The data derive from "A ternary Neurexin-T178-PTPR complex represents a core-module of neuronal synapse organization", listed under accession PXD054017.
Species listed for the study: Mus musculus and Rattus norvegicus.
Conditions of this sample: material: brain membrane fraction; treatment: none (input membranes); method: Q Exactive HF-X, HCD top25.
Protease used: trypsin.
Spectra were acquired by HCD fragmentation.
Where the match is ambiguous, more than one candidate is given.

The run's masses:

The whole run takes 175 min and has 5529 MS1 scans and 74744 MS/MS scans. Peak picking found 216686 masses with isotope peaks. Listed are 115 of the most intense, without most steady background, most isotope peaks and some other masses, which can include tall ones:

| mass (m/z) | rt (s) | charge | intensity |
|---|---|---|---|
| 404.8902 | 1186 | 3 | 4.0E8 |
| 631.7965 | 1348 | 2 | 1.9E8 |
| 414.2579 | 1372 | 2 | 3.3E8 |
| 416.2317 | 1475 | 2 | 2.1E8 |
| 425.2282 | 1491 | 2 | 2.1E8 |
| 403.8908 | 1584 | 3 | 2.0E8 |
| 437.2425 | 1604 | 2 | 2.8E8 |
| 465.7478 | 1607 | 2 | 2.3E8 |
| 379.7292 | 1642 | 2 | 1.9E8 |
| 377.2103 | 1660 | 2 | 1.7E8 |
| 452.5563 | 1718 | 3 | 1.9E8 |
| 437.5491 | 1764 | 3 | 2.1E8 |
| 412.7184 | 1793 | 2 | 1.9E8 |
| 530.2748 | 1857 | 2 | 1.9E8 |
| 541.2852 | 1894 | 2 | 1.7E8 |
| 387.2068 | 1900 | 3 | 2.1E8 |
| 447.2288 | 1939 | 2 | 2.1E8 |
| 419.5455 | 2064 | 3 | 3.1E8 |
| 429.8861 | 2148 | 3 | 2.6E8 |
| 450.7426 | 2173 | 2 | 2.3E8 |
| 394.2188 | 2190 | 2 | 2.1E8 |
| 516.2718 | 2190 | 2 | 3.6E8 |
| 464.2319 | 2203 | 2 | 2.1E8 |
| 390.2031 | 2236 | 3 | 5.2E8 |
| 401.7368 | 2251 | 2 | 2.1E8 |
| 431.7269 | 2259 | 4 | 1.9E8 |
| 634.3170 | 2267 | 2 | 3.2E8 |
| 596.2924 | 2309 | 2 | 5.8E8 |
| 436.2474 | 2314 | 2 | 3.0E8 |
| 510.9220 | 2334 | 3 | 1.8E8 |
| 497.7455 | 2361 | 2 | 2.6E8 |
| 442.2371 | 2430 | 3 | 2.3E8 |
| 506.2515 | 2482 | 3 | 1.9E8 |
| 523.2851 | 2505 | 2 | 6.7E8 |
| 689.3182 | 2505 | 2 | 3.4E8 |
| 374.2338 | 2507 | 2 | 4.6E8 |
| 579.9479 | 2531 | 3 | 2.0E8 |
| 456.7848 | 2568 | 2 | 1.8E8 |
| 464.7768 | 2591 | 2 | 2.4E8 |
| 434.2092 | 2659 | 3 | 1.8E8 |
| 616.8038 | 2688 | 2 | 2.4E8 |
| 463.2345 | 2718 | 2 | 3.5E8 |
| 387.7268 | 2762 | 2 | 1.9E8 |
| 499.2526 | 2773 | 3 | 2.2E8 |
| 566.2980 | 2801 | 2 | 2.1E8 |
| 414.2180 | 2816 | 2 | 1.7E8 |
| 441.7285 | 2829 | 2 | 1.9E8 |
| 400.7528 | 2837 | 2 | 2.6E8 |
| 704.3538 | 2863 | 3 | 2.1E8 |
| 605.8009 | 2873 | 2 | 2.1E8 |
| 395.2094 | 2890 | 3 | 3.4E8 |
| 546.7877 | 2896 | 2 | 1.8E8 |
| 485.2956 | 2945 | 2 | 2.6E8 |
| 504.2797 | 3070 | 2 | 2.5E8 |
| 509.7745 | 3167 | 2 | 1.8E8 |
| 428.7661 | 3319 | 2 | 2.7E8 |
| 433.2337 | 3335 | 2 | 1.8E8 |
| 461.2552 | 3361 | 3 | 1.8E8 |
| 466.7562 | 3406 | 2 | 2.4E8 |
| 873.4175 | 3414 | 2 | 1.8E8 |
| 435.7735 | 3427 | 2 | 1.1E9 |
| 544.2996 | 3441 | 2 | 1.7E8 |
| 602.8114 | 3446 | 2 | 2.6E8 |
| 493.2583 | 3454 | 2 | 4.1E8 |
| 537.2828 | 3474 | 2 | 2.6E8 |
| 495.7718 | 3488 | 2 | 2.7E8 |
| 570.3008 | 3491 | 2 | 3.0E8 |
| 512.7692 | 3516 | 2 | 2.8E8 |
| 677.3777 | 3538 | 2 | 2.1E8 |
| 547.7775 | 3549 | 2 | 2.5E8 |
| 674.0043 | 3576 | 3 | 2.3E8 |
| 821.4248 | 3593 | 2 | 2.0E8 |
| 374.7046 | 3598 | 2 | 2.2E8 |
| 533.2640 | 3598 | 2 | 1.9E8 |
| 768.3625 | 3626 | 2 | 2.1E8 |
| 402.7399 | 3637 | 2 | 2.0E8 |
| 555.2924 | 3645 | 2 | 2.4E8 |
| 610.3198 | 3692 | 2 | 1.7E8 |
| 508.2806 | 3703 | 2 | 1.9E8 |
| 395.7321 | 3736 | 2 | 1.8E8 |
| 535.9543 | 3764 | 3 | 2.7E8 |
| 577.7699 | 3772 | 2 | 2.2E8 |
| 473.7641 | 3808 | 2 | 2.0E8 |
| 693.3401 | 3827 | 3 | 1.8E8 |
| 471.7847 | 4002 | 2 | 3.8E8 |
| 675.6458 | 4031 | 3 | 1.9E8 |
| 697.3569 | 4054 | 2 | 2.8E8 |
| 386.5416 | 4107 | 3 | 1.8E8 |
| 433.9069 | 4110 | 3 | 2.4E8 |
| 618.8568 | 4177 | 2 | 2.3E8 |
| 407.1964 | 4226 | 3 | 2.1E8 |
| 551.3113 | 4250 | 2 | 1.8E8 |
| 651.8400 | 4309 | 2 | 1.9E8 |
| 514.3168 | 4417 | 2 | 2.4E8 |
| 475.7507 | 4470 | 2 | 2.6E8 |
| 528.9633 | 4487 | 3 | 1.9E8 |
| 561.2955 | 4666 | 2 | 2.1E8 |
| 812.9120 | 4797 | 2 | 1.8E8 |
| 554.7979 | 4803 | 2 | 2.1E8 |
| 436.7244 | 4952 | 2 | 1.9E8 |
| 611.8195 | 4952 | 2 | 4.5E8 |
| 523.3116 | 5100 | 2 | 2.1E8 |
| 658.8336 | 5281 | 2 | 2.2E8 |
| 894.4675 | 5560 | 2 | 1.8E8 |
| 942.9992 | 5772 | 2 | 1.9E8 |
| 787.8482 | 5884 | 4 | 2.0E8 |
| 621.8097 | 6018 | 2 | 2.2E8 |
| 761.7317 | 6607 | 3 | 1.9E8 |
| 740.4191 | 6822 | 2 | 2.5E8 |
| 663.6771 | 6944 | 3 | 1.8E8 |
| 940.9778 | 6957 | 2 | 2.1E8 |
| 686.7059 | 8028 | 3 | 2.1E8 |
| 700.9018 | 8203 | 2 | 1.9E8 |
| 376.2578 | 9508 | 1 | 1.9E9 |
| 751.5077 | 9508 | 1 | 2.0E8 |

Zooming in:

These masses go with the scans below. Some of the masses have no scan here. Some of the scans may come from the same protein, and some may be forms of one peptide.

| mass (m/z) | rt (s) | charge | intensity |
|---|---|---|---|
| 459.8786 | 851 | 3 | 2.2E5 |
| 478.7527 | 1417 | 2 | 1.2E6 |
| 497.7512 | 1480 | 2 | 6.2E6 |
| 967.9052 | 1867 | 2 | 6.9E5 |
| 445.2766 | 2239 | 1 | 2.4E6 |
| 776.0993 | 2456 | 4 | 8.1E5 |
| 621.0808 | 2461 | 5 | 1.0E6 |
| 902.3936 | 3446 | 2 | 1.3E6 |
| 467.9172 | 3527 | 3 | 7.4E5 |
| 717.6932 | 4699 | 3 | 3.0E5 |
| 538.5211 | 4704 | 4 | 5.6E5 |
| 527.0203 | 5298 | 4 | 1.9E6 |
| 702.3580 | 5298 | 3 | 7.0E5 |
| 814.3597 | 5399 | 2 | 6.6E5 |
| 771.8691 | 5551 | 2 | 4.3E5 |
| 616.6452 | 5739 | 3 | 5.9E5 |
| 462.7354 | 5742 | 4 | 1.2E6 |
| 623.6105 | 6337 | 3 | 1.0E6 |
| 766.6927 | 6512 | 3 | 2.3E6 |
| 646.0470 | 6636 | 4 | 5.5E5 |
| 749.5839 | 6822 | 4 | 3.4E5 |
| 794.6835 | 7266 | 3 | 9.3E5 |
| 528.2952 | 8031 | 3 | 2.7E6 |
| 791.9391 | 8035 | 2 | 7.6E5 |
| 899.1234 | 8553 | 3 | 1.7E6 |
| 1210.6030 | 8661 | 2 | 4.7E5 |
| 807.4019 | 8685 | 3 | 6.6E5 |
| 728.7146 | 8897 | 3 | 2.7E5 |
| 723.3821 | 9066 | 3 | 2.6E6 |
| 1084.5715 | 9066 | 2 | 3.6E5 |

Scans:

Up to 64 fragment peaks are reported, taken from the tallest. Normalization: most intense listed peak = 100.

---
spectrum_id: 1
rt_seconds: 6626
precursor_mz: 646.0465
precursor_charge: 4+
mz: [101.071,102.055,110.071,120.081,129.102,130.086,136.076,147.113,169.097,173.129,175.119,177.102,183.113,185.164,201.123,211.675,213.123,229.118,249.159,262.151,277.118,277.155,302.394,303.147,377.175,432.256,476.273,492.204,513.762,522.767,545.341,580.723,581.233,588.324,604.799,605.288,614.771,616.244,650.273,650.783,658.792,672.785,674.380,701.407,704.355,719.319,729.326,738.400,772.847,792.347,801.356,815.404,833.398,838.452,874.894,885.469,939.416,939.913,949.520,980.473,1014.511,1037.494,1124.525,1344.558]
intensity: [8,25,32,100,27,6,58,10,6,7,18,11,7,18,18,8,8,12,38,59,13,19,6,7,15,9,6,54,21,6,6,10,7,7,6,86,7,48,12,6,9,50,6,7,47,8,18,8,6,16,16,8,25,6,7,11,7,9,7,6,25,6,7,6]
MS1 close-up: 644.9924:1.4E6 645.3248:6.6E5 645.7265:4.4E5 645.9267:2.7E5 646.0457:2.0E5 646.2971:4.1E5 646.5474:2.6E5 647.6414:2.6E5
Leading candidate: AKESHC[Carbamidomethyl]SC[Carbamidomethyl]AEALLSGFEVIDDSR, 99%
Fragment matches: y1 at 175.119; y2 at 262.151; y3 at 377.175; y4 at 492.204; y5 at 605.288; y5^2 at 303.147; y6 at 704.355; y7 at 833.398; y8 at 980.473; y9 at 1037.494; y10 at 1124.525; b10^2 at 580.723; b11^2 at 616.244; b12 at 1344.558; b12^2 at 672.785; b13^2 at 729.326; b14^2 at 772.847; b15^2 at 801.356; b16^2 at 874.894; b17^2 at 939.416; b2-17 at 183.113; b15-18^2 at 792.347; LS-28 internal at 173.129; LS internal at 201.123; EV internal at 229.118; FE internal at 277.118; imm E at 102.055; imm H at 110.071; imm F at 120.081; b10^2 13C at 581.233; b17^2 13C at 939.913

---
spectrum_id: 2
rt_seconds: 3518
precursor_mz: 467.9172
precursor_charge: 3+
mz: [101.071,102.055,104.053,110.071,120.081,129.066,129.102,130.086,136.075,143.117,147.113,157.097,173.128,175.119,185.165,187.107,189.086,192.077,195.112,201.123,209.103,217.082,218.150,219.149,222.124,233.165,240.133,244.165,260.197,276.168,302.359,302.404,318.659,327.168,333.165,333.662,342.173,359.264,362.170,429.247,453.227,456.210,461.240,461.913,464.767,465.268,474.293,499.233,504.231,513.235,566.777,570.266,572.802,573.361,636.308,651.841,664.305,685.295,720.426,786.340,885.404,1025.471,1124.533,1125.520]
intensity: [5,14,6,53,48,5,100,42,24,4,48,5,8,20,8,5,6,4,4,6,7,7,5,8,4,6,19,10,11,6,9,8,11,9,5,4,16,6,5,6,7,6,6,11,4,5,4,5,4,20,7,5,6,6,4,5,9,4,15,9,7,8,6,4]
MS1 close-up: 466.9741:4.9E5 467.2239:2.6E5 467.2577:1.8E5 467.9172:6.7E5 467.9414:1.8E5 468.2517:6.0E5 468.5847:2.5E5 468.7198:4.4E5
Leading candidate: EKTDAHFVDVIK, 99%
Fragment matches: y1 at 147.113; y2 at 260.197; y3 at 359.264; y4 at 474.293; y5 at 573.361; y6 at 720.426; y7^2 at 429.247; y8^2 at 464.767; y10^2 at 572.802; y1-18 at 129.102; y1-17 at 130.086; b2-18 at 240.133; b4-18 at 456.210; b6-18 at 664.305; b9-18 at 1025.471; b9-18^2 at 513.235; b10-18 at 1124.533; b10-17 at 1125.520; a1 at 102.055; parent-18^3 at 461.913; TD-28 internal at 189.086; AH internal at 209.103; TD internal at 217.082; FVD internal at 362.170; FVDV internal at 461.240; HFVD internal at 499.233; imm H at 110.071; imm F at 120.081

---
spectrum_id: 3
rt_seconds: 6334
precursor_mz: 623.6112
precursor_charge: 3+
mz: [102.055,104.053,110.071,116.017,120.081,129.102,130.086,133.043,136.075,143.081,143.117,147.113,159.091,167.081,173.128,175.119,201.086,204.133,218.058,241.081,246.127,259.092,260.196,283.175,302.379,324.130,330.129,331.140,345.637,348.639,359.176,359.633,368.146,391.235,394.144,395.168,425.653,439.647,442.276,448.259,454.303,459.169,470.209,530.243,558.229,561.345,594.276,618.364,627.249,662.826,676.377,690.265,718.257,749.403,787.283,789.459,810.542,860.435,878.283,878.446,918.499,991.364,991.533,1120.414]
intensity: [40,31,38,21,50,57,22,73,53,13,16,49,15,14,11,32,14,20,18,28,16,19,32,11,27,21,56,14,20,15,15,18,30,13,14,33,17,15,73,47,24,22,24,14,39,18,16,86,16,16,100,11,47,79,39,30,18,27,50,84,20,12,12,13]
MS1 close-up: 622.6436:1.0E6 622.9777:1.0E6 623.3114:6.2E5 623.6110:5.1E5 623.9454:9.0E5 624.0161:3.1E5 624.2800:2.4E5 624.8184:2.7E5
Leading candidate: ADHAYC[Carbamidomethyl]C[Carbamidomethyl]IEMGLGMIK, 99%
Fragment matches: y1 at 147.113; y2 at 260.196; y3 at 391.235; y4 at 448.259; y5 at 561.345; y6 at 618.364; y7 at 749.403; y8 at 878.446; y9 at 991.533; b3 at 324.130; b4 at 395.168; b5 at 558.229; b6 at 718.257; b6^2 at 359.633; b7 at 878.283; b7^2 at 439.647; b8 at 991.364; b9 at 1120.414; y1-18 at 129.102; y1-17 at 130.086; y8-18 at 860.435; a6 at 690.265; MGLG internal at 359.176; imm E at 102.055; imm M at 104.053; imm H at 110.071; imm C(cam) at 133.043; imm Y at 136.075

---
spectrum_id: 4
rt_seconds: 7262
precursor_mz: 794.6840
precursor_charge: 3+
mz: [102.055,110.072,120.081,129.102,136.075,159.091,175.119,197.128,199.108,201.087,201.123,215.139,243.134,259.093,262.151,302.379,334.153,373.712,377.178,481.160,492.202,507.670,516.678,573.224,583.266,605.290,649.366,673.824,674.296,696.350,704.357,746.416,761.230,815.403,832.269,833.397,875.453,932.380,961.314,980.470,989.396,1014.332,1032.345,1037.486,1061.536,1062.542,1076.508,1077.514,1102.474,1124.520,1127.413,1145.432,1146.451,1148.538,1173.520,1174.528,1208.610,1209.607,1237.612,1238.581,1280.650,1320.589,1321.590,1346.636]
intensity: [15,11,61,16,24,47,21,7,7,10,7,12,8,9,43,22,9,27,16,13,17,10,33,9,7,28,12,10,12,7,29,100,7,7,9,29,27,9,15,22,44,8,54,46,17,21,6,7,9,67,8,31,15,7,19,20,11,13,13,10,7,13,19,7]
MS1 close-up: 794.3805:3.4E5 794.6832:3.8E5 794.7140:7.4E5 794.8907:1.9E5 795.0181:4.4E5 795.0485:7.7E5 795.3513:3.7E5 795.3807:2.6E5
Compared with scan 1, the neutral mass is about 199.13 Da lighter. Recurring here: that scan's y3, y4, y5, y6, y7, y8, y9 and y10. Shifted by that mass, divided by the ion's charge: that scan's b10^2 to 481.160 (b8^2 here), b11^2 to 516.678 (b9^2 here), b12 to 1145.432 (b10 here), b12^2 to 573.224 (b10^2 here).
Leading candidate: ESHC[Carbamidomethyl]SC[Carbamidomethyl]AEALLSGFEVIDDSR, 99%
Fragment matches: y1 at 175.119; y2 at 262.151; y3 at 377.178; y4 at 492.202; y5 at 605.290; y6 at 704.357; y7 at 833.397; y8 at 980.470; y9 at 1037.486; y10 at 1124.520; y11 at 1237.612; b6 at 761.230; b7 at 832.269; b8 at 961.314; b8^2 at 481.160; b9 at 1032.345; b9^2 at 516.678; b10 at 1145.432; b10^2 at 573.224; b9-18 at 1014.332; b9-18^2 at 507.670; b10-18 at 1127.413; a1 at 102.055; AE internal at 201.087; LS internal at 201.123; imm H at 110.072; imm F at 120.081; b10 13C at 1146.451
Likely also present: RC[Carbamidomethyl]ELDEEGIAFWEPPTYIR/3 at m/z 794.38, with y5 at 649.366; b5 at 674.296; y6 at 746.416; y7 at 875.453; b7 at 932.380; b8 at 989.396; y8 at 1061.536; b9 at 1102.474; b10 at 1173.520; y9 at 1208.610; b11 at 1320.589

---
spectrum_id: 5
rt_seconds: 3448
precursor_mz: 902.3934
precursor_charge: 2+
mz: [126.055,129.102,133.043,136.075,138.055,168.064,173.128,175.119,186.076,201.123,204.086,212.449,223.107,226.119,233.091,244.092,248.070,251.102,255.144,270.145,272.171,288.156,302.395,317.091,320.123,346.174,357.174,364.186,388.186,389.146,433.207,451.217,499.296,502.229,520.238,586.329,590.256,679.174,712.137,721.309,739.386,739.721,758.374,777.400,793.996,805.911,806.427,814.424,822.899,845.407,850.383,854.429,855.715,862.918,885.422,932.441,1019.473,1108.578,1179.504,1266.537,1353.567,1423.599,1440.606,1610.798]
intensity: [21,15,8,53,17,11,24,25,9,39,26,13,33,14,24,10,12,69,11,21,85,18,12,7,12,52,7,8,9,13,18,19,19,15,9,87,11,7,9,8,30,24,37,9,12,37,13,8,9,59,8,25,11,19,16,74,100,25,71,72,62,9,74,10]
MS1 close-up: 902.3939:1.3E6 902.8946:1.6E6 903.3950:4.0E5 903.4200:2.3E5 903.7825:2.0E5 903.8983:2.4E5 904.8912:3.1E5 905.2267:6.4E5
Leading candidate: YSISSSC[Carbamidomethyl]SSSGDSGGLPR, 99%
Fragment matches: y1 at 175.119; y2 at 272.171; y5 at 499.296; y6 at 586.329; y8 at 758.374; y9 at 845.407; y10 at 932.441; y11 at 1019.473; y12 at 1179.504; y12^2 at 590.256; y13 at 1266.537; y14 at 1353.567; y15 at 1440.606; b2 at 251.102; b3 at 364.186; b4 at 451.217; y2-17 at 255.144; b2-18 at 233.091; b3-18 at 346.174; b4-18 at 433.207; b5-18 at 520.238; a2 at 223.107; SI-28 internal at 173.128; SI internal at 201.123; SC[Carbamidomethyl] internal at 248.070; SIS-18 internal at 270.145; SIS internal at 288.156; imm C(cam) at 133.043; imm Y at 136.075

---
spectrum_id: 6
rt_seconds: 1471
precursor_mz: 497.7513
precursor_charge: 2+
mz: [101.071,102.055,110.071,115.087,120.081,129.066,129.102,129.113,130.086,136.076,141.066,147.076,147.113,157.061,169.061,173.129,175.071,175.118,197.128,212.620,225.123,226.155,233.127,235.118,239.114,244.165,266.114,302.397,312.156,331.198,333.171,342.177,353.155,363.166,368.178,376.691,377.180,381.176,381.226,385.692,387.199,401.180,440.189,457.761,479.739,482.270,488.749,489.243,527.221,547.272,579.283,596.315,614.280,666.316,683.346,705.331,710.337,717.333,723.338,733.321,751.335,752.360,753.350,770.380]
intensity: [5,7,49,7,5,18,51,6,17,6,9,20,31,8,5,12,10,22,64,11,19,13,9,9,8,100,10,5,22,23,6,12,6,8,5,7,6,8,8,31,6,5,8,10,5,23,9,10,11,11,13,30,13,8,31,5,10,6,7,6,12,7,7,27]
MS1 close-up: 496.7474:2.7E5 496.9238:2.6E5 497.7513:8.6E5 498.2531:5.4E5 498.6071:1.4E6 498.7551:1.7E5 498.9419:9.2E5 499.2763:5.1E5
Leading candidate: [Gln->pyro-Glu]-QLSSNTHPK, 99%
Fragment matches: y1 at 147.113; y2 at 244.165; y3 at 381.226; y4 at 482.270; y5 at 596.315; y6 at 683.346; y6^2 at 342.177; y7 at 770.380; y7^2 at 385.692; b2 at 225.123; b3 at 312.156; b6 at 614.280; b7 at 751.335; y1-18 at 129.102; y1-17 at 130.086; y2-18 at 226.155; y4-17^2 at 233.127; y5-17 at 579.283; y6-17 at 666.316; y6-18^2 at 333.171; y7-18 at 752.360; y7-17 at 753.350; y7-18^2 at 376.691; y7-17^2 at 377.180; b4-18 at 381.176; b7-18 at 733.321; a2 at 197.128; a7 at 723.338; parent-18^2 at 488.749; parent-17^2 at 489.243; SS-28 internal at 147.076; SS-18 internal at 157.061; SS internal at 175.071; HP internal at 235.118; TH internal at 239.114; NTH internal at 353.155; SNTH internal at 440.189; imm Q at 101.071; imm H at 110.071

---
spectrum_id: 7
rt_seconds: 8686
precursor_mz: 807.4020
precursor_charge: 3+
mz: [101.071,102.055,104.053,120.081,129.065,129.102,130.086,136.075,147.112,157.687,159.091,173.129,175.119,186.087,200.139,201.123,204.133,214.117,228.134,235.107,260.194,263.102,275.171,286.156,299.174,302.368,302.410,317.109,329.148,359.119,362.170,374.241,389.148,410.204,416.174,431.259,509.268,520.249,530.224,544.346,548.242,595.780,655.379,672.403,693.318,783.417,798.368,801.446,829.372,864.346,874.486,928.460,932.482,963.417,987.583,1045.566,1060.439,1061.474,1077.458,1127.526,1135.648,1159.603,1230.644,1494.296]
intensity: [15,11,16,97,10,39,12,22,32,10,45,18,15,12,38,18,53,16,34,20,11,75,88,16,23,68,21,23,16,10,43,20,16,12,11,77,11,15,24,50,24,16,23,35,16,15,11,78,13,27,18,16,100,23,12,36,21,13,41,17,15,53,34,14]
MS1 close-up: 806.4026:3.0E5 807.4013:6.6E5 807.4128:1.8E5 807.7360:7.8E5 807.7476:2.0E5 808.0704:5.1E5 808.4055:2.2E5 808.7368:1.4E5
Leading candidate: FDVWSNDVNLANLMEQLGVAGK, 99%
Fragment matches: y1 at 147.112; y2 at 204.133; y3 at 275.171; y4 at 374.241; y5 at 431.259; y6 at 544.346; y7 at 672.403; y8 at 801.446; y9 at 932.482; y10 at 1045.566; y11 at 1159.603; y12 at 1230.644; b2 at 263.102; b3 at 362.170; b4 at 548.242; b7 at 864.346; b8 at 963.417; b9 at 1077.458; y1-18 at 129.102; y1-17 at 130.086; y7-17 at 655.379; y18-17^2 at 928.460; b9-17 at 1060.439; a2 at 235.107; a4 at 520.249; AG internal at 129.065; AN internal at 186.087; NL-28 internal at 200.139; VN internal at 214.117; NL internal at 228.134; VW internal at 286.156; NLA internal at 299.174; SND internal at 317.109; NDV internal at 329.148; MEQ internal at 389.148; SNDV internal at 416.174; imm Q at 101.071; imm E at 102.055; imm M at 104.053; imm F at 120.081; imm W at 159.091

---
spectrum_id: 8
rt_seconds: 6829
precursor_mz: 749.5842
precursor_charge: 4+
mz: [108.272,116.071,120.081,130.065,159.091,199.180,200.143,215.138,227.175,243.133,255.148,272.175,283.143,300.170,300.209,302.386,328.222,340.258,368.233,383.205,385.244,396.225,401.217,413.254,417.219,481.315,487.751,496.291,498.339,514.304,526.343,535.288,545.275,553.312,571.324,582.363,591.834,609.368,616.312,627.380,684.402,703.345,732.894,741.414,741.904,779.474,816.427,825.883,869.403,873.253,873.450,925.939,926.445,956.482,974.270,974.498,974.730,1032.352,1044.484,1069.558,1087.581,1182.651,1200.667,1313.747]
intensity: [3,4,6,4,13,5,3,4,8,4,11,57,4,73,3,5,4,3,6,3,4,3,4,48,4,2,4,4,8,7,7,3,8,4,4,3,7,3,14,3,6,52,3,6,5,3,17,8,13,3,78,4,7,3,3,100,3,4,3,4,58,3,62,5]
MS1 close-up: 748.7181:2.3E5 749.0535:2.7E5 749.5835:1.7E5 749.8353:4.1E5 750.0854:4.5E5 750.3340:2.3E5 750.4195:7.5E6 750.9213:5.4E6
Leading candidate: ESHC[Carbamidomethyl]SC[Carbamidomethyl]AEALLSGFEVIDDSRESSGPR, 60%
Fragment matches: y2 at 272.175; y15^2 at 825.883; y16^2 at 869.403; y17^2 at 925.939; b9 at 1032.352; y2-17 at 255.148; y5-18^2 at 243.133; imm F at 120.081; y17^2 13C at 926.445

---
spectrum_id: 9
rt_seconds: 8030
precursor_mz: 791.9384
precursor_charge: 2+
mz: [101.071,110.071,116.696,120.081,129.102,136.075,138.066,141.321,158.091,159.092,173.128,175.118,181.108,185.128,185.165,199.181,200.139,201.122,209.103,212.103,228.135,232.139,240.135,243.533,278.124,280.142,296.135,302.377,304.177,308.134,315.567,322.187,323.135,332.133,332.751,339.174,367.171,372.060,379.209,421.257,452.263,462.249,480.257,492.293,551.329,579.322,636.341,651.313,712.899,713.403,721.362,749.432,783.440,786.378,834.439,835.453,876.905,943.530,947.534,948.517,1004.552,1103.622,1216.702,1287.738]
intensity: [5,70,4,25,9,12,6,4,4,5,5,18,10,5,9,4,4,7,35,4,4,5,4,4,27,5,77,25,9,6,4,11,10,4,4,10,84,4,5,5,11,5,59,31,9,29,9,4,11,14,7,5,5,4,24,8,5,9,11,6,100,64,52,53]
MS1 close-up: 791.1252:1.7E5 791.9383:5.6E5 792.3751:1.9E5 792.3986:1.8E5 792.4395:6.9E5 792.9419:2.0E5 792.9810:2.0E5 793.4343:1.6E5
Leading candidate: SAHALVGLLNDLFGR, 99%
Fragment matches: y1 at 175.118; y2 at 232.139; y3 at 379.209; y4 at 492.293; y6 at 721.362; y7 at 834.439; y8 at 947.534; y9 at 1004.552; y10 at 1103.622; y11 at 1216.702; y12 at 1287.738; y13^2 at 712.899; b3 at 296.135; b4 at 367.171; b5 at 480.257; b6 at 579.322; b7 at 636.341; b8 at 749.432; y1-17 at 158.091; b3-18 at 278.124; b5-18 at 462.249; a4 at 339.174; a5 at 452.263; a6 at 551.329; AH-28 internal at 181.108; AL internal at 185.128; LN-28 internal at 200.139; AH internal at 209.103; LN internal at 228.135; AHA internal at 280.142; HAL internal at 322.187; HALV internal at 421.257; imm H at 110.071; imm F at 120.081; y13^2 13C at 713.403; y7 13C at 835.453

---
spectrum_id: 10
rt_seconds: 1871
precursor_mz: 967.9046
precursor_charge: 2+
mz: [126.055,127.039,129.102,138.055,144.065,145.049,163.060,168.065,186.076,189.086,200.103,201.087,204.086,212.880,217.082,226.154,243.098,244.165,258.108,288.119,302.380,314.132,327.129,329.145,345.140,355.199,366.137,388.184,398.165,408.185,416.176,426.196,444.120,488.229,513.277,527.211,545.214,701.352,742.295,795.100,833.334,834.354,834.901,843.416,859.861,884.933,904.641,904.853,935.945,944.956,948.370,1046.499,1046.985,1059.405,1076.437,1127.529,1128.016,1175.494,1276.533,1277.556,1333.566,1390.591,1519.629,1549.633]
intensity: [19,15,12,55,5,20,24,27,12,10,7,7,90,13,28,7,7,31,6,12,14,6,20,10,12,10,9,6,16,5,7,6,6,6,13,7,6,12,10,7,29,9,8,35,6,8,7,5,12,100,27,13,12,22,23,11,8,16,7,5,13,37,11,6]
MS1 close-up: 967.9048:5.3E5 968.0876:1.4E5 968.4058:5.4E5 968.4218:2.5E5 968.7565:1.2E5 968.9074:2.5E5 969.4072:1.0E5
Leading candidate: SEAGAEGGTVQN[Deamidated]GC[Carbamidomethyl]QDEPK, 95%
Fragment matches: y2 at 244.165; y4 at 488.229; y7 at 833.334; y8 at 948.370; y9 at 1076.437; y10 at 1175.494; y11 at 1276.533; y12 at 1333.566; y13 at 1390.591; y14 at 1519.629; y17^2 at 859.861; b2 at 217.082; b3 at 288.119; b4 at 345.140; b5 at 416.176; b6 at 545.214; y1-18 at 129.102; y2-18 at 226.154; y3-18 at 355.199; y9-17 at 1059.405; b4-18 at 327.129; b5-18 at 398.165; b6-18 at 527.211; b9-18 at 742.295; a2 at 189.086; a5 at 388.184; AGA internal at 200.103; EAG internal at 258.108; EAGA internal at 329.145; y11 13C at 1277.556

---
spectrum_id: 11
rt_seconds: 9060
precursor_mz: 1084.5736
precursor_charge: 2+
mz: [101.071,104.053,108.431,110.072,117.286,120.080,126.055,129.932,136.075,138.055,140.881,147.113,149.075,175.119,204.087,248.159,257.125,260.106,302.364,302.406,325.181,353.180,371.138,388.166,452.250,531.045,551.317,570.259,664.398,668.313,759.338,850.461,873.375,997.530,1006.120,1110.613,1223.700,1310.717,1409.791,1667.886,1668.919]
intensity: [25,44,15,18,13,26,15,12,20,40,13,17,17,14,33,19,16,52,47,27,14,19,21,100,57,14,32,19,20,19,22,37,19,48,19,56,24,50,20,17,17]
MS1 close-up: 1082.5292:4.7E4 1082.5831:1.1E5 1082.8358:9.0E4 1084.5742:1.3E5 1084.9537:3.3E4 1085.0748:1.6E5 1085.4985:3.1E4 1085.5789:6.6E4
Leading candidate: MQQIEEVSILFADIVGFTK, 99%
Fragment matches: y1 at 147.113; y2 at 248.159; y4 at 452.250; y5 at 551.317; y6 at 664.398; y8 at 850.461; y9 at 997.530; y10 at 1110.613; y11 at 1223.700; y12 at 1310.717; y13 at 1409.791; y15 at 1667.886; b2 at 260.106; b3 at 388.166; b6 at 759.338; b3-17 at 371.138; QQ internal at 257.125; imm Q at 101.071; imm M at 104.053; imm F at 120.080

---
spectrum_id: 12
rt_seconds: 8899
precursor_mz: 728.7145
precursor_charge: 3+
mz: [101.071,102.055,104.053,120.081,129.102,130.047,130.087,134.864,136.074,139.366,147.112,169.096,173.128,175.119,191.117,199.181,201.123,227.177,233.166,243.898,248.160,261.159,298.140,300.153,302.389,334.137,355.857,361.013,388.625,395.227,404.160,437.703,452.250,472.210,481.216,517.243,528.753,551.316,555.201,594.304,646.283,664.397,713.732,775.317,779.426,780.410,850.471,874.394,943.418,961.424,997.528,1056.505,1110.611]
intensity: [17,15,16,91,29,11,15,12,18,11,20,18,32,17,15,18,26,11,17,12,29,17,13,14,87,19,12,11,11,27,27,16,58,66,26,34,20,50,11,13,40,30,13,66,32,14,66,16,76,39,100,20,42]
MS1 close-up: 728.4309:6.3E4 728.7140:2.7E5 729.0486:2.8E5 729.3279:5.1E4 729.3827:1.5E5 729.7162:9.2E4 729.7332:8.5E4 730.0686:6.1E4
Compared with scan 11, the neutral mass is about 15.99 Da heavier. Recurring here: scan 11's y1, y2, y4, y5, y6, y8, y9 and y10. Shifted by that mass: scan 11's b3 to 404.160, b6 to 775.317.
Leading candidate: M[Oxidation]QQIEEVSILFADIVGFTK, 99%
Fragment matches: y1 at 147.112; y2 at 248.160; y3 at 395.227; y4 at 452.250; y5 at 551.316; y6 at 664.397; y7 at 779.426; y8 at 850.471; y9 at 997.528; y10 at 1110.611; b3 at 404.160; b4 at 517.243; b5 at 646.283; b6 at 775.317; b7 at 874.394; b8 at 961.424; y1-18 at 129.102; y1-17 at 130.087; b8-18 at 943.418; b9-18 at 1056.505; SI-28 internal at 173.128; IL-28 internal at 199.181; SI internal at 201.123; IL internal at 227.177; LF-28 internal at 233.166; LF internal at 261.159; ADI internal at 300.153; FAD internal at 334.137; imm Q at 101.071; imm E at 102.055; imm M at 104.053; imm F at 120.081

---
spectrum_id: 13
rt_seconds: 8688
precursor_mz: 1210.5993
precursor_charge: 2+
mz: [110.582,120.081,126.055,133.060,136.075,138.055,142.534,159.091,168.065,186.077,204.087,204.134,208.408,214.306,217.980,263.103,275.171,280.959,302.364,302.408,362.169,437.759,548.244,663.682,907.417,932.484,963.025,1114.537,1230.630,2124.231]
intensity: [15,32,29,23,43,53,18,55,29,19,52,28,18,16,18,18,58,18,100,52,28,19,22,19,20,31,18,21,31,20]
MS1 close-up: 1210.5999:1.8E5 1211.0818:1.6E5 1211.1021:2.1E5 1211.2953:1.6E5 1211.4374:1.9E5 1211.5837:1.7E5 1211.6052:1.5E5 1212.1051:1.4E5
The same neutral mass as scan 7, in a different charge state and at about the same time. Recurring here: scan 7's b2, b3, b4, y2, y3, y9 and y12.
Leading candidate: FDVWSNDVNLANLMEQLGVAGK, 90%
Fragment matches: y2 at 204.134; y3 at 275.171; y9 at 932.484; y12 at 1230.630; b2 at 263.103; b3 at 362.169; b4 at 548.244; imm F at 120.081; imm W at 159.091

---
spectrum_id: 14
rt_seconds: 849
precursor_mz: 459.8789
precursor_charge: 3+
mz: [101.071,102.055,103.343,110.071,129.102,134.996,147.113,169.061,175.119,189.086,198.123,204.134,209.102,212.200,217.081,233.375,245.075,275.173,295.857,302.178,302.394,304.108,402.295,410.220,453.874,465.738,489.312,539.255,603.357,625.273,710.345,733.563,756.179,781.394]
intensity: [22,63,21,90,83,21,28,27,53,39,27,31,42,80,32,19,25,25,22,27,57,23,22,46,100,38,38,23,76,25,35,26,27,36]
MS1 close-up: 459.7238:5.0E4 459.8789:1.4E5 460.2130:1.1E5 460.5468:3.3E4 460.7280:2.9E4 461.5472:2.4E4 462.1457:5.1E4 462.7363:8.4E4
Leading candidate: QGDEESENSVKR, 95%
Fragment matches: y1 at 175.119; y3 at 402.295; y4 at 489.312; y5 at 603.357; y5^2 at 302.178; y7^2 at 410.220; y9^2 at 539.255; y11^2 at 625.273; y8-18^2 at 465.738; b2-17 at 169.061; a1 at 101.071; parent-18^3 at 453.874; imm E at 102.055

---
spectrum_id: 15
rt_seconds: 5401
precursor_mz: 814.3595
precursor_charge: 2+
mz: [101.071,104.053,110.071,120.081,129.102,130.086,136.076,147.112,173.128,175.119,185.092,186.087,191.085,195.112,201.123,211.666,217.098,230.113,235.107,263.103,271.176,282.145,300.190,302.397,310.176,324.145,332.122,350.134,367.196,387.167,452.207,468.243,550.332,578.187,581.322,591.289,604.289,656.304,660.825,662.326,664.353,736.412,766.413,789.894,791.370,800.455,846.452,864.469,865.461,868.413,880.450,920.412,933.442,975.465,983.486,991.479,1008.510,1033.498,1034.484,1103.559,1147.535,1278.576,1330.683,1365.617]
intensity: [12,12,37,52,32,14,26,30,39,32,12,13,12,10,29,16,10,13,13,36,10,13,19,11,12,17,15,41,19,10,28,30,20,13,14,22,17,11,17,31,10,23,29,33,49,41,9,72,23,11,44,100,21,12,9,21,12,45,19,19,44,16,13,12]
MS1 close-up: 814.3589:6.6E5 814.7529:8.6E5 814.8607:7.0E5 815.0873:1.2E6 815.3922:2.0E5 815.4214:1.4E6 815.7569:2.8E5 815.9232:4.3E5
Leading candidate: FDSMNLEEAC[Propionamide]LER, 70%
Fragment matches: y1 at 175.119; y4 at 591.289; y5 at 662.326; y6 at 791.370; y7 at 920.412; y8 at 1033.498; y9 at 1147.535; y10 at 1278.576; y11 at 1365.617; b2 at 263.103; b3 at 350.134; b3-18 at 332.122; b5-17 at 578.187; a2 at 235.107; imm M at 104.053; imm F at 120.081; y8 13C at 1034.484

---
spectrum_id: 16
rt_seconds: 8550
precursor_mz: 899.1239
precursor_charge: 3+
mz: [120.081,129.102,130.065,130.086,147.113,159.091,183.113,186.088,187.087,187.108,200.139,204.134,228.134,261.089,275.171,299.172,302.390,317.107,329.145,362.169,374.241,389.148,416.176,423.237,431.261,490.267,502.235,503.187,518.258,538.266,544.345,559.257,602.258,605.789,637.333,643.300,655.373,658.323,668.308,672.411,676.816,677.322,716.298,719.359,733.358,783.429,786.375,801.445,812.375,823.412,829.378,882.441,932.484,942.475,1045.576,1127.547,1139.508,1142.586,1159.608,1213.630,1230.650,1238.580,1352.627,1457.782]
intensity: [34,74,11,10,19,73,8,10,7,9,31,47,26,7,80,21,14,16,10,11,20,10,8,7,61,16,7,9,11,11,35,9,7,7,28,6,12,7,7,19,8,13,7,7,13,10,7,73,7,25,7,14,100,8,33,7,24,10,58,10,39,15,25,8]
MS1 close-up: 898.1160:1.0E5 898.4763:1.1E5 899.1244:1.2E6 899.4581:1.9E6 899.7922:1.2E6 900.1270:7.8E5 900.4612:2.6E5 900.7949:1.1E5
Relative to scan 7, this peptide measures about 275.17 Da heavier. The peaks in common include scan 7's y4, y5, y6, y8, y9, y10, y11 and y12. Shifted by that mass: scan 7's b2 to 538.266 (b4 here), b3 to 637.333 (b5 here), b4 to 823.412 (b6 here), b7 to 1139.508 (b9 here), b8 to 1238.580 (b10 here).
Leading candidate: FKFDVWSNDVNLANLMEQLGVAGK, 99%
Fragment matches: y1 at 147.113; y2 at 204.134; y3 at 275.171; y4 at 374.241; y5 at 431.261; y6 at 544.345; y8 at 801.445; y9 at 932.484; y10 at 1045.576; y11 at 1159.608; y12 at 1230.650; y14 at 1457.782; b3 at 423.237; b4 at 538.266; b5 at 637.333; b6 at 823.412; b9 at 1139.508; b10 at 1238.580; b11 at 1352.627; b11^2 at 676.816; b12^2 at 733.358; b15^2 at 882.441; y1-18 at 129.102; y1-17 at 130.086; y2-17 at 187.108; y7-17 at 655.373; y8-18 at 783.429; y11-17 at 1142.586; y12-17 at 1213.630; b11-17^2 at 668.308; AN internal at 186.088; NL-28 internal at 200.139; NL internal at 228.134; ME internal at 261.089; NLA internal at 299.172; SND internal at 317.107; NDV internal at 329.145; FDV internal at 362.169; MEQ internal at 389.148; SNDV internal at 416.176; KFDV internal at 490.267; LMEQ internal at 502.235; WSND internal at 503.187; imm F at 120.081; imm W at 159.091; b11^2 13C at 677.322

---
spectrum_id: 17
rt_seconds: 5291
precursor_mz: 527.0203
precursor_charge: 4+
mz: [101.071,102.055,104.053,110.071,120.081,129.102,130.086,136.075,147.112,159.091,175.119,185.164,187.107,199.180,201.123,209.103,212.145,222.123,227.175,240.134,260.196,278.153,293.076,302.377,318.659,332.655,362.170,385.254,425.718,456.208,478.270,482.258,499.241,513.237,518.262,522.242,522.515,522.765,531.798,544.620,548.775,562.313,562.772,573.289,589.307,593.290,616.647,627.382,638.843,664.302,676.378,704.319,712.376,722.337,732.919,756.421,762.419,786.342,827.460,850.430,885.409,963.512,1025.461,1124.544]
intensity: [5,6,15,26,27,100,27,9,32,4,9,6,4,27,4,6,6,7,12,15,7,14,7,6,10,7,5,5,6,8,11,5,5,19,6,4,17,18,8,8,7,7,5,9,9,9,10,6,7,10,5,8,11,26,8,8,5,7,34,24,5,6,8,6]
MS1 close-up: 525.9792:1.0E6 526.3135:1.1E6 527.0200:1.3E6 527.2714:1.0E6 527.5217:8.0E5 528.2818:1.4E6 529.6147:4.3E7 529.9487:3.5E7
Leading candidate: EKTDAHFVDVIKEDSLMK, 99%
Fragment matches: y1 at 147.112; y2 at 278.153; y4 at 478.270; y5 at 593.290; y6 at 722.337; y7 at 850.430; y7^2 at 425.718; y8 at 963.512; y8^2 at 482.258; y9^2 at 531.798; y10^2 at 589.307; y11^2 at 638.843; y12^2 at 712.376; y14^3 at 544.620; y16^3 at 616.647; b9^2 at 522.242; y1-18 at 129.102; y1-17 at 130.086; y6-18 at 704.319; b2-18 at 240.134; b4-18 at 456.208; b6-18 at 664.302; b6-18^2 at 332.655; b9-18 at 1025.461; b9-18^2 at 513.237; b10-18 at 1124.544; b10-18^2 at 562.772; a1 at 102.055; parent-18^4 at 522.515; parent-17^4 at 522.765; SL internal at 201.123; AH internal at 209.103; FVD internal at 362.170; imm M at 104.053; imm H at 110.071; imm F at 120.081
Likely also present: LLAEELPLR/2 at m/z 527.32, with y1 at 175.119; b2 at 227.175; y3 at 385.254; y5 at 627.382; y6 at 756.421; y7 at 827.460

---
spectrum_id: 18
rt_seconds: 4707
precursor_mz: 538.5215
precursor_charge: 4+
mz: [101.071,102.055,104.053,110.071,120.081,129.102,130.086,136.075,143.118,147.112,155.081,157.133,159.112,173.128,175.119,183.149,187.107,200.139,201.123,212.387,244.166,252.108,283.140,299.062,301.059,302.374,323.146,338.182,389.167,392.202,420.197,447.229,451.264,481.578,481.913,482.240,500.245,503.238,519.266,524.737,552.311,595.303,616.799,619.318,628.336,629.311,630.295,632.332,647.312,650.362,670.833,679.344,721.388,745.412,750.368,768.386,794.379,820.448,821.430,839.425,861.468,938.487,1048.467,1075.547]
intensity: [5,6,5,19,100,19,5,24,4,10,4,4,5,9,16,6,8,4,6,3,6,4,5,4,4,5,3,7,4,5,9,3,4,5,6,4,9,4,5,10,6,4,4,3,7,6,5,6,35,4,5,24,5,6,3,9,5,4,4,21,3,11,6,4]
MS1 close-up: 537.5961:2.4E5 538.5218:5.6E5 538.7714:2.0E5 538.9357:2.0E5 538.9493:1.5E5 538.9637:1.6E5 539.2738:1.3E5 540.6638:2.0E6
Leading candidate: KGQEGFFPANHVASETLYR, 99%
Fragment matches: y1 at 175.119; y2 at 338.182; y3 at 451.264; y4 at 552.311; y6 at 768.386; y7 at 839.425; y8 at 938.487; y9 at 1075.547; y10^2 at 595.303; y12^2 at 679.344; b5 at 500.245; b6 at 647.312; b7 at 794.379; y6-18 at 750.368; y12-17^2 at 670.833; b5-18 at 482.240; a6 at 619.318; NH internal at 252.108; PAN internal at 283.140; ANH internal at 323.146; ASET internal at 389.167; FFP internal at 392.202; PANH internal at 420.197; PANHV internal at 519.266; imm Q at 101.071; imm E at 102.055; imm H at 110.071; imm F at 120.081; imm Y at 136.075

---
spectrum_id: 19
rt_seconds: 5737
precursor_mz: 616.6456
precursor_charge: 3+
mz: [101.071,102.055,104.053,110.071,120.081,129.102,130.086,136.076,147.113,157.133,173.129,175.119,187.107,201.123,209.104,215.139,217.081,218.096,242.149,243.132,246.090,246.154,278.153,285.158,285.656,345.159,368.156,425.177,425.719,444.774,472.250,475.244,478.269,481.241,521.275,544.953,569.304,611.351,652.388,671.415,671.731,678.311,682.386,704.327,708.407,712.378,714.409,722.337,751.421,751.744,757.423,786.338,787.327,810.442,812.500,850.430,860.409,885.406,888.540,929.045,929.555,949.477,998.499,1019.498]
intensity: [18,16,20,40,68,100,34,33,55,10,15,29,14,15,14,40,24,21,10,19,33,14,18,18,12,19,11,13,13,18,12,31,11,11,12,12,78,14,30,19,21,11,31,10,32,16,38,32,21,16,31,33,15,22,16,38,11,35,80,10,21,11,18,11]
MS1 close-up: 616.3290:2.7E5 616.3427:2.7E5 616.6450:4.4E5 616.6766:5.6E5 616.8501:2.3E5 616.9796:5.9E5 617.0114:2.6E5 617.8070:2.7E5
Against scan 17, this peptide measures about 257.14 Da lighter. Recurring here: scan 17's y1, y2, y4, y6, y7, y7^2 and y12^2.
Leading candidate: TDAHFVDVIKEDSLMK, 99%
Fragment matches: y1 at 147.113; y2 at 278.153; y4 at 478.269; y6 at 722.337; y7 at 850.430; y7^2 at 425.719; y12^2 at 712.378; b2 at 217.081; b4 at 425.177; b7 at 786.338; b8 at 885.406; b9 at 998.499; y1-18 at 129.102; y1-17 at 130.086; y6-18 at 704.327; imm E at 102.055; imm M at 104.053; imm H at 110.071; imm F at 120.081
Likely also present: QQQLLAQNLQLPPEAR/3 at m/z 616.34, with y1 at 175.119; y2 at 246.154; y4 at 472.250; y5 at 569.304; b5 at 611.351; b6 at 682.386; b7 at 810.442

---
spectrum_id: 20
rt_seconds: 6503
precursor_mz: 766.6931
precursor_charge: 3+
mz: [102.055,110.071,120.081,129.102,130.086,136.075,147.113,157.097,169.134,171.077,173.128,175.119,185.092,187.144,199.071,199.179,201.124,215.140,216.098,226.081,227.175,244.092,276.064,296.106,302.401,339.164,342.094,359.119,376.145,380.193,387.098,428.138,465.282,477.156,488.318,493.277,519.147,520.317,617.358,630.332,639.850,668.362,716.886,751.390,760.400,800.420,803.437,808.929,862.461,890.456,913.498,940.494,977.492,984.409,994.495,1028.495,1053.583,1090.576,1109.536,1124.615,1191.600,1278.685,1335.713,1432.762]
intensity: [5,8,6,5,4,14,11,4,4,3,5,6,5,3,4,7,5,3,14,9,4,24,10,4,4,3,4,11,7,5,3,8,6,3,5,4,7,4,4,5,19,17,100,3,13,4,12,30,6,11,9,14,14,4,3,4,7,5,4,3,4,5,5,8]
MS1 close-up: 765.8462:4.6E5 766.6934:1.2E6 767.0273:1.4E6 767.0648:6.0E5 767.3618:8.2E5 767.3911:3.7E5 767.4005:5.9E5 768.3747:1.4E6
Leading candidate: NEDC[Carbamidomethyl]YPSPGPGALHWELLSR, 99%
Fragment matches: y1 at 175.119; y4 at 488.318; y5 at 617.358; y6 at 803.437; y7 at 940.494; y8 at 1053.583; y9 at 1124.615; y11 at 1278.685; y11^2 at 639.850; y12 at 1335.713; y12^2 at 668.362; y13 at 1432.762; y13^2 at 716.886; y14^2 at 760.400; y15^2 at 808.929; y16^2 at 890.456; b2 at 244.092; b3 at 359.119; b4 at 519.147; y14-18^2 at 751.390; y15-17^2 at 800.420; b2-18 at 226.081; b3-17 at 342.094; a2 at 216.098; PS-28 internal at 157.097; LS-28 internal at 173.128; PS internal at 185.092; LL-28 internal at 199.179; LS internal at 201.124; LL internal at 227.175; DC[Carbamidomethyl] internal at 276.064; PSPG internal at 339.164; PGPGA internal at 380.193; PGPGAL internal at 493.277; imm E at 102.055; imm H at 110.071; imm Y at 136.075

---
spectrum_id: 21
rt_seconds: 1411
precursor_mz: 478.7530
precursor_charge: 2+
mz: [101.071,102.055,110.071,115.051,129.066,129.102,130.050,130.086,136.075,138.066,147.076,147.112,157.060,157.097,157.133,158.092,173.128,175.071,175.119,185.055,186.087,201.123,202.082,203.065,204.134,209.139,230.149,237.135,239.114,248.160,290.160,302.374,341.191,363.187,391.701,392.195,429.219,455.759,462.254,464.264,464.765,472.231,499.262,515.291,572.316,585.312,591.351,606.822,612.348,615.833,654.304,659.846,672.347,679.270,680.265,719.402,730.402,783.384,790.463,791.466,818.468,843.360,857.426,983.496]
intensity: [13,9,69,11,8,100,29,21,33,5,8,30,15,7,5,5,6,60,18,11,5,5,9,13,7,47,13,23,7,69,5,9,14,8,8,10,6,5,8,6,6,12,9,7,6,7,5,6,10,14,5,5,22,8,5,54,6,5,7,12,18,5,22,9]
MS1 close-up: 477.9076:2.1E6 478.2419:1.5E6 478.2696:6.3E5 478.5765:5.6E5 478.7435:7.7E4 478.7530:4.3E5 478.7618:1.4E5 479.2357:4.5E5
Leading candidate: VGQSIMHGK, 99%
Fragment matches: y1 at 147.112; y2 at 204.134; y3 at 341.191; y4 at 472.231; y5 at 585.312; y6 at 672.347; y8 at 857.426; y8^2 at 429.219; b2 at 157.097; y1-17 at 130.086; y7-17 at 783.384; y7-18^2 at 391.701; y7-17^2 at 392.195; a2 at 129.102; imm Q at 101.071; imm H at 110.071

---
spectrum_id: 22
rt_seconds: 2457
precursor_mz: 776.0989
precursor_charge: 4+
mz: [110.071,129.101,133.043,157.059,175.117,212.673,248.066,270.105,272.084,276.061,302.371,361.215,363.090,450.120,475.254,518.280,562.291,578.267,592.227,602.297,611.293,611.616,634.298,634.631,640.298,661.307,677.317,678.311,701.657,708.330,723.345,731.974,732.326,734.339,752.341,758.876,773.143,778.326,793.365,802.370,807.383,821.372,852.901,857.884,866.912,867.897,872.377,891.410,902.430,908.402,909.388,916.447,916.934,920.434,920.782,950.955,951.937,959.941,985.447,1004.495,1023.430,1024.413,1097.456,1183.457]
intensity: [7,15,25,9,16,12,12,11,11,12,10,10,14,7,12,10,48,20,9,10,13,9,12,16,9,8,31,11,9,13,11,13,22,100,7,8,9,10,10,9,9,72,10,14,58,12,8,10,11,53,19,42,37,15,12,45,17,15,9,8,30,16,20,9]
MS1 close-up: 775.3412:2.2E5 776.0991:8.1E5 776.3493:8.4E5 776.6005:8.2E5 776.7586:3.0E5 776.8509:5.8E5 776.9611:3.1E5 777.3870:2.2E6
Leading candidate: [Acetyl]-ASSPHQQLLHHHSTEVSC[Carbamidomethyl]DSSGDSNSVR, 99%
Fragment matches: y1 at 175.117; y3 at 361.215; y4 at 475.254; y5 at 562.291; y6 at 677.317; y7 at 734.339; y8 at 821.372; y9 at 908.402; y10 at 1023.430; y11 at 1183.457; y11^2 at 592.227; b7 at 778.326; b8 at 891.410; b9 at 1004.495; b12^2 at 708.330; b14^2 at 802.370; b15^2 at 866.912; b15^3 at 578.267; b16^2 at 916.447; b16^3 at 611.293; b17^2 at 959.941; b17^3 at 640.298; b19^2 at 1097.456; b19^3 at 731.974; b3-18 at 270.105; b14-18^2 at 793.365; b15-18^2 at 857.884; b17-18^2 at 950.955; SC[Carbamidomethyl] internal at 248.066; C[Carbamidomethyl]D internal at 276.061; SC[Carbamidomethyl]D internal at 363.090; SC[Carbamidomethyl]DS internal at 450.120; imm H at 110.071; imm C(cam) at 133.043; y6 13C at 678.311; b16^2 13C at 916.934

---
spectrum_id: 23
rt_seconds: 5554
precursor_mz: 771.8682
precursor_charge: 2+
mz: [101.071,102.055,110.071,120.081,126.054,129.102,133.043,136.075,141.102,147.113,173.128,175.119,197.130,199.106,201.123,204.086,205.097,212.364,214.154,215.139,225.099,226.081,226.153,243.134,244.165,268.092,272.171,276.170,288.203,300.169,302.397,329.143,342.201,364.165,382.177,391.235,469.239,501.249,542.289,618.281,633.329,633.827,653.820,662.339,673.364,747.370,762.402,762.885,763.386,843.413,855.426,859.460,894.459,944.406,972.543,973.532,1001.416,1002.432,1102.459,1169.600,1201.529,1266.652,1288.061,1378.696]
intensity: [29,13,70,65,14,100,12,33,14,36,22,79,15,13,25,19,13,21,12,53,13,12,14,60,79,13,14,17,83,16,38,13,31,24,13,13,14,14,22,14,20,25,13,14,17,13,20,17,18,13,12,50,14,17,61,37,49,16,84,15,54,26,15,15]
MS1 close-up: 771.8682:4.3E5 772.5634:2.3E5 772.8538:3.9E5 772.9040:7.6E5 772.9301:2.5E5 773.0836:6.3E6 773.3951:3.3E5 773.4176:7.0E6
Leading candidate: ELVVTGC[Carbamidomethyl]YDSMIR, 99%
Fragment matches: y1 at 175.119; y2 at 288.203; y8 at 1001.416; y9 at 1102.459; y10 at 1201.529; b2 at 243.134; b3 at 342.201; a1 at 102.055; a2 at 215.139; imm C(cam) at 133.043; imm Y at 136.075; y8 13C at 1002.432

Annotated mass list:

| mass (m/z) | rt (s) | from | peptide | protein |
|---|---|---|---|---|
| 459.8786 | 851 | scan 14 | QGDEESENSVKR | Adcy9 |
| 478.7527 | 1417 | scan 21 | VGQSIMHGK | Adcy9 |
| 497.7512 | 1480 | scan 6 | [Gln->pyro-Glu]-QLSSNTHPK | Adcy9 |
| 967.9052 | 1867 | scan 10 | SEAGAEGGTVQN[Deamidated]GC[Carbamidomethyl]QDEPK | Adcy9 |
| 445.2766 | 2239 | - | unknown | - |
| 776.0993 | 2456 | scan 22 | [Acetyl]-ASSPHQQLLHHHSTEVSC[Carbamidomethyl]DSSGDSNSVR | Adcy9 |
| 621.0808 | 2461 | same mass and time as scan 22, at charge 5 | [Acetyl]-ASSPHQQLLHHHSTEVSC[Carbamidomethyl]DSSGDSNSVR | Adcy9 |
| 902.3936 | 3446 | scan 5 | YSISSSC[Carbamidomethyl]SSSGDSGGLPR | Adcy9 |
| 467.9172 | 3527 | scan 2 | EKTDAHFVDVIK | Adcy9 |
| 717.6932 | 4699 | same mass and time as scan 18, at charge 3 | KGQEGFFPANHVASETLYR | Ahi1 |
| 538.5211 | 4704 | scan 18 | KGQEGFFPANHVASETLYR | Ahi1 |
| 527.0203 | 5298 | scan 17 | EKTDAHFVDVIKEDSLMK | Adcy9 |
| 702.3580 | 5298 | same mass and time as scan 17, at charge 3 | EKTDAHFVDVIKEDSLMK | Adcy9 |
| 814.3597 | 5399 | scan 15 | FDSMNLEEAC[Propionamide]LER (uncertain) | Adcy9, if the peptide is right |
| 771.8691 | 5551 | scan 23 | ELVVTGC[Carbamidomethyl]YDSMIR | Ahi1 |
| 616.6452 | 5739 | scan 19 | TDAHFVDVIKEDSLMK | Adcy9 |
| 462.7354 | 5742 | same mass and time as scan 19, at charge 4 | TDAHFVDVIKEDSLMK | Adcy9 |
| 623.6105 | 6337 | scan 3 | ADHAYC[Carbamidomethyl]C[Carbamidomethyl]IEMGLGMIK | Adcy9 |
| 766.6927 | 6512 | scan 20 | NEDC[Carbamidomethyl]YPSPGPGALHWELLSR | Adcy9 |
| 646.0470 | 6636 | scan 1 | AKESHC[Carbamidomethyl]SC[Carbamidomethyl]AEALLSGFEVIDDSR | Adcy9 |
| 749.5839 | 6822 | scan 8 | ESHC[Carbamidomethyl]SC[Carbamidomethyl]AEALLSGFEVIDDSRESSGPR (uncertain) | Adcy9, if the peptide is right |
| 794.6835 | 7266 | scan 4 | ESHC[Carbamidomethyl]SC[Carbamidomethyl]AEALLSGFEVIDDSR | Adcy9 |
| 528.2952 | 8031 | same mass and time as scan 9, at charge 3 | SAHALVGLLNDLFGR | Adcy9 |
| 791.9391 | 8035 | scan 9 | SAHALVGLLNDLFGR | Adcy9 |
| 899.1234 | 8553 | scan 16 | FKFDVWSNDVNLANLMEQLGVAGK | Adcy9 |
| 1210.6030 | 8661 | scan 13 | FDVWSNDVNLANLMEQLGVAGK | Adcy9 |
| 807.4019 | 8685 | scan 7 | FDVWSNDVNLANLMEQLGVAGK | Adcy9 |
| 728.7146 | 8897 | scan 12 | M[Oxidation]QQIEEVSILFADIVGFTK | Adcy9 |
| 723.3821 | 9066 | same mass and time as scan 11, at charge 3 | MQQIEEVSILFADIVGFTK | Adcy9 |
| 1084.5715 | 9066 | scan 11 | MQQIEEVSILFADIVGFTK | Adcy9 |

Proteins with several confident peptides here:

- Scans 1, 2, 3, 4, 5, 6, 7, 9, 10, 11, 12, 13, 14, 16, 17, 19, 20, 21 and 22: 17 peptides of Adenylate cyclase type 9 (Adcy9, P51830). These scans cover residues 2-29, 36-44, 48-65, 265-284, 313-321, 349-360, 387-405, 411-425, 456-471, 505-528, 576-598, 641-659 and 722-739 of its 1353 residues. Scans 8 and 15 may belong here too.
- Scans 18 and 23: 2 peptides of Jouberin (Ahi1, Q8K3E5). These scans cover residues 561-573 and 946-964 of its 1047 residues.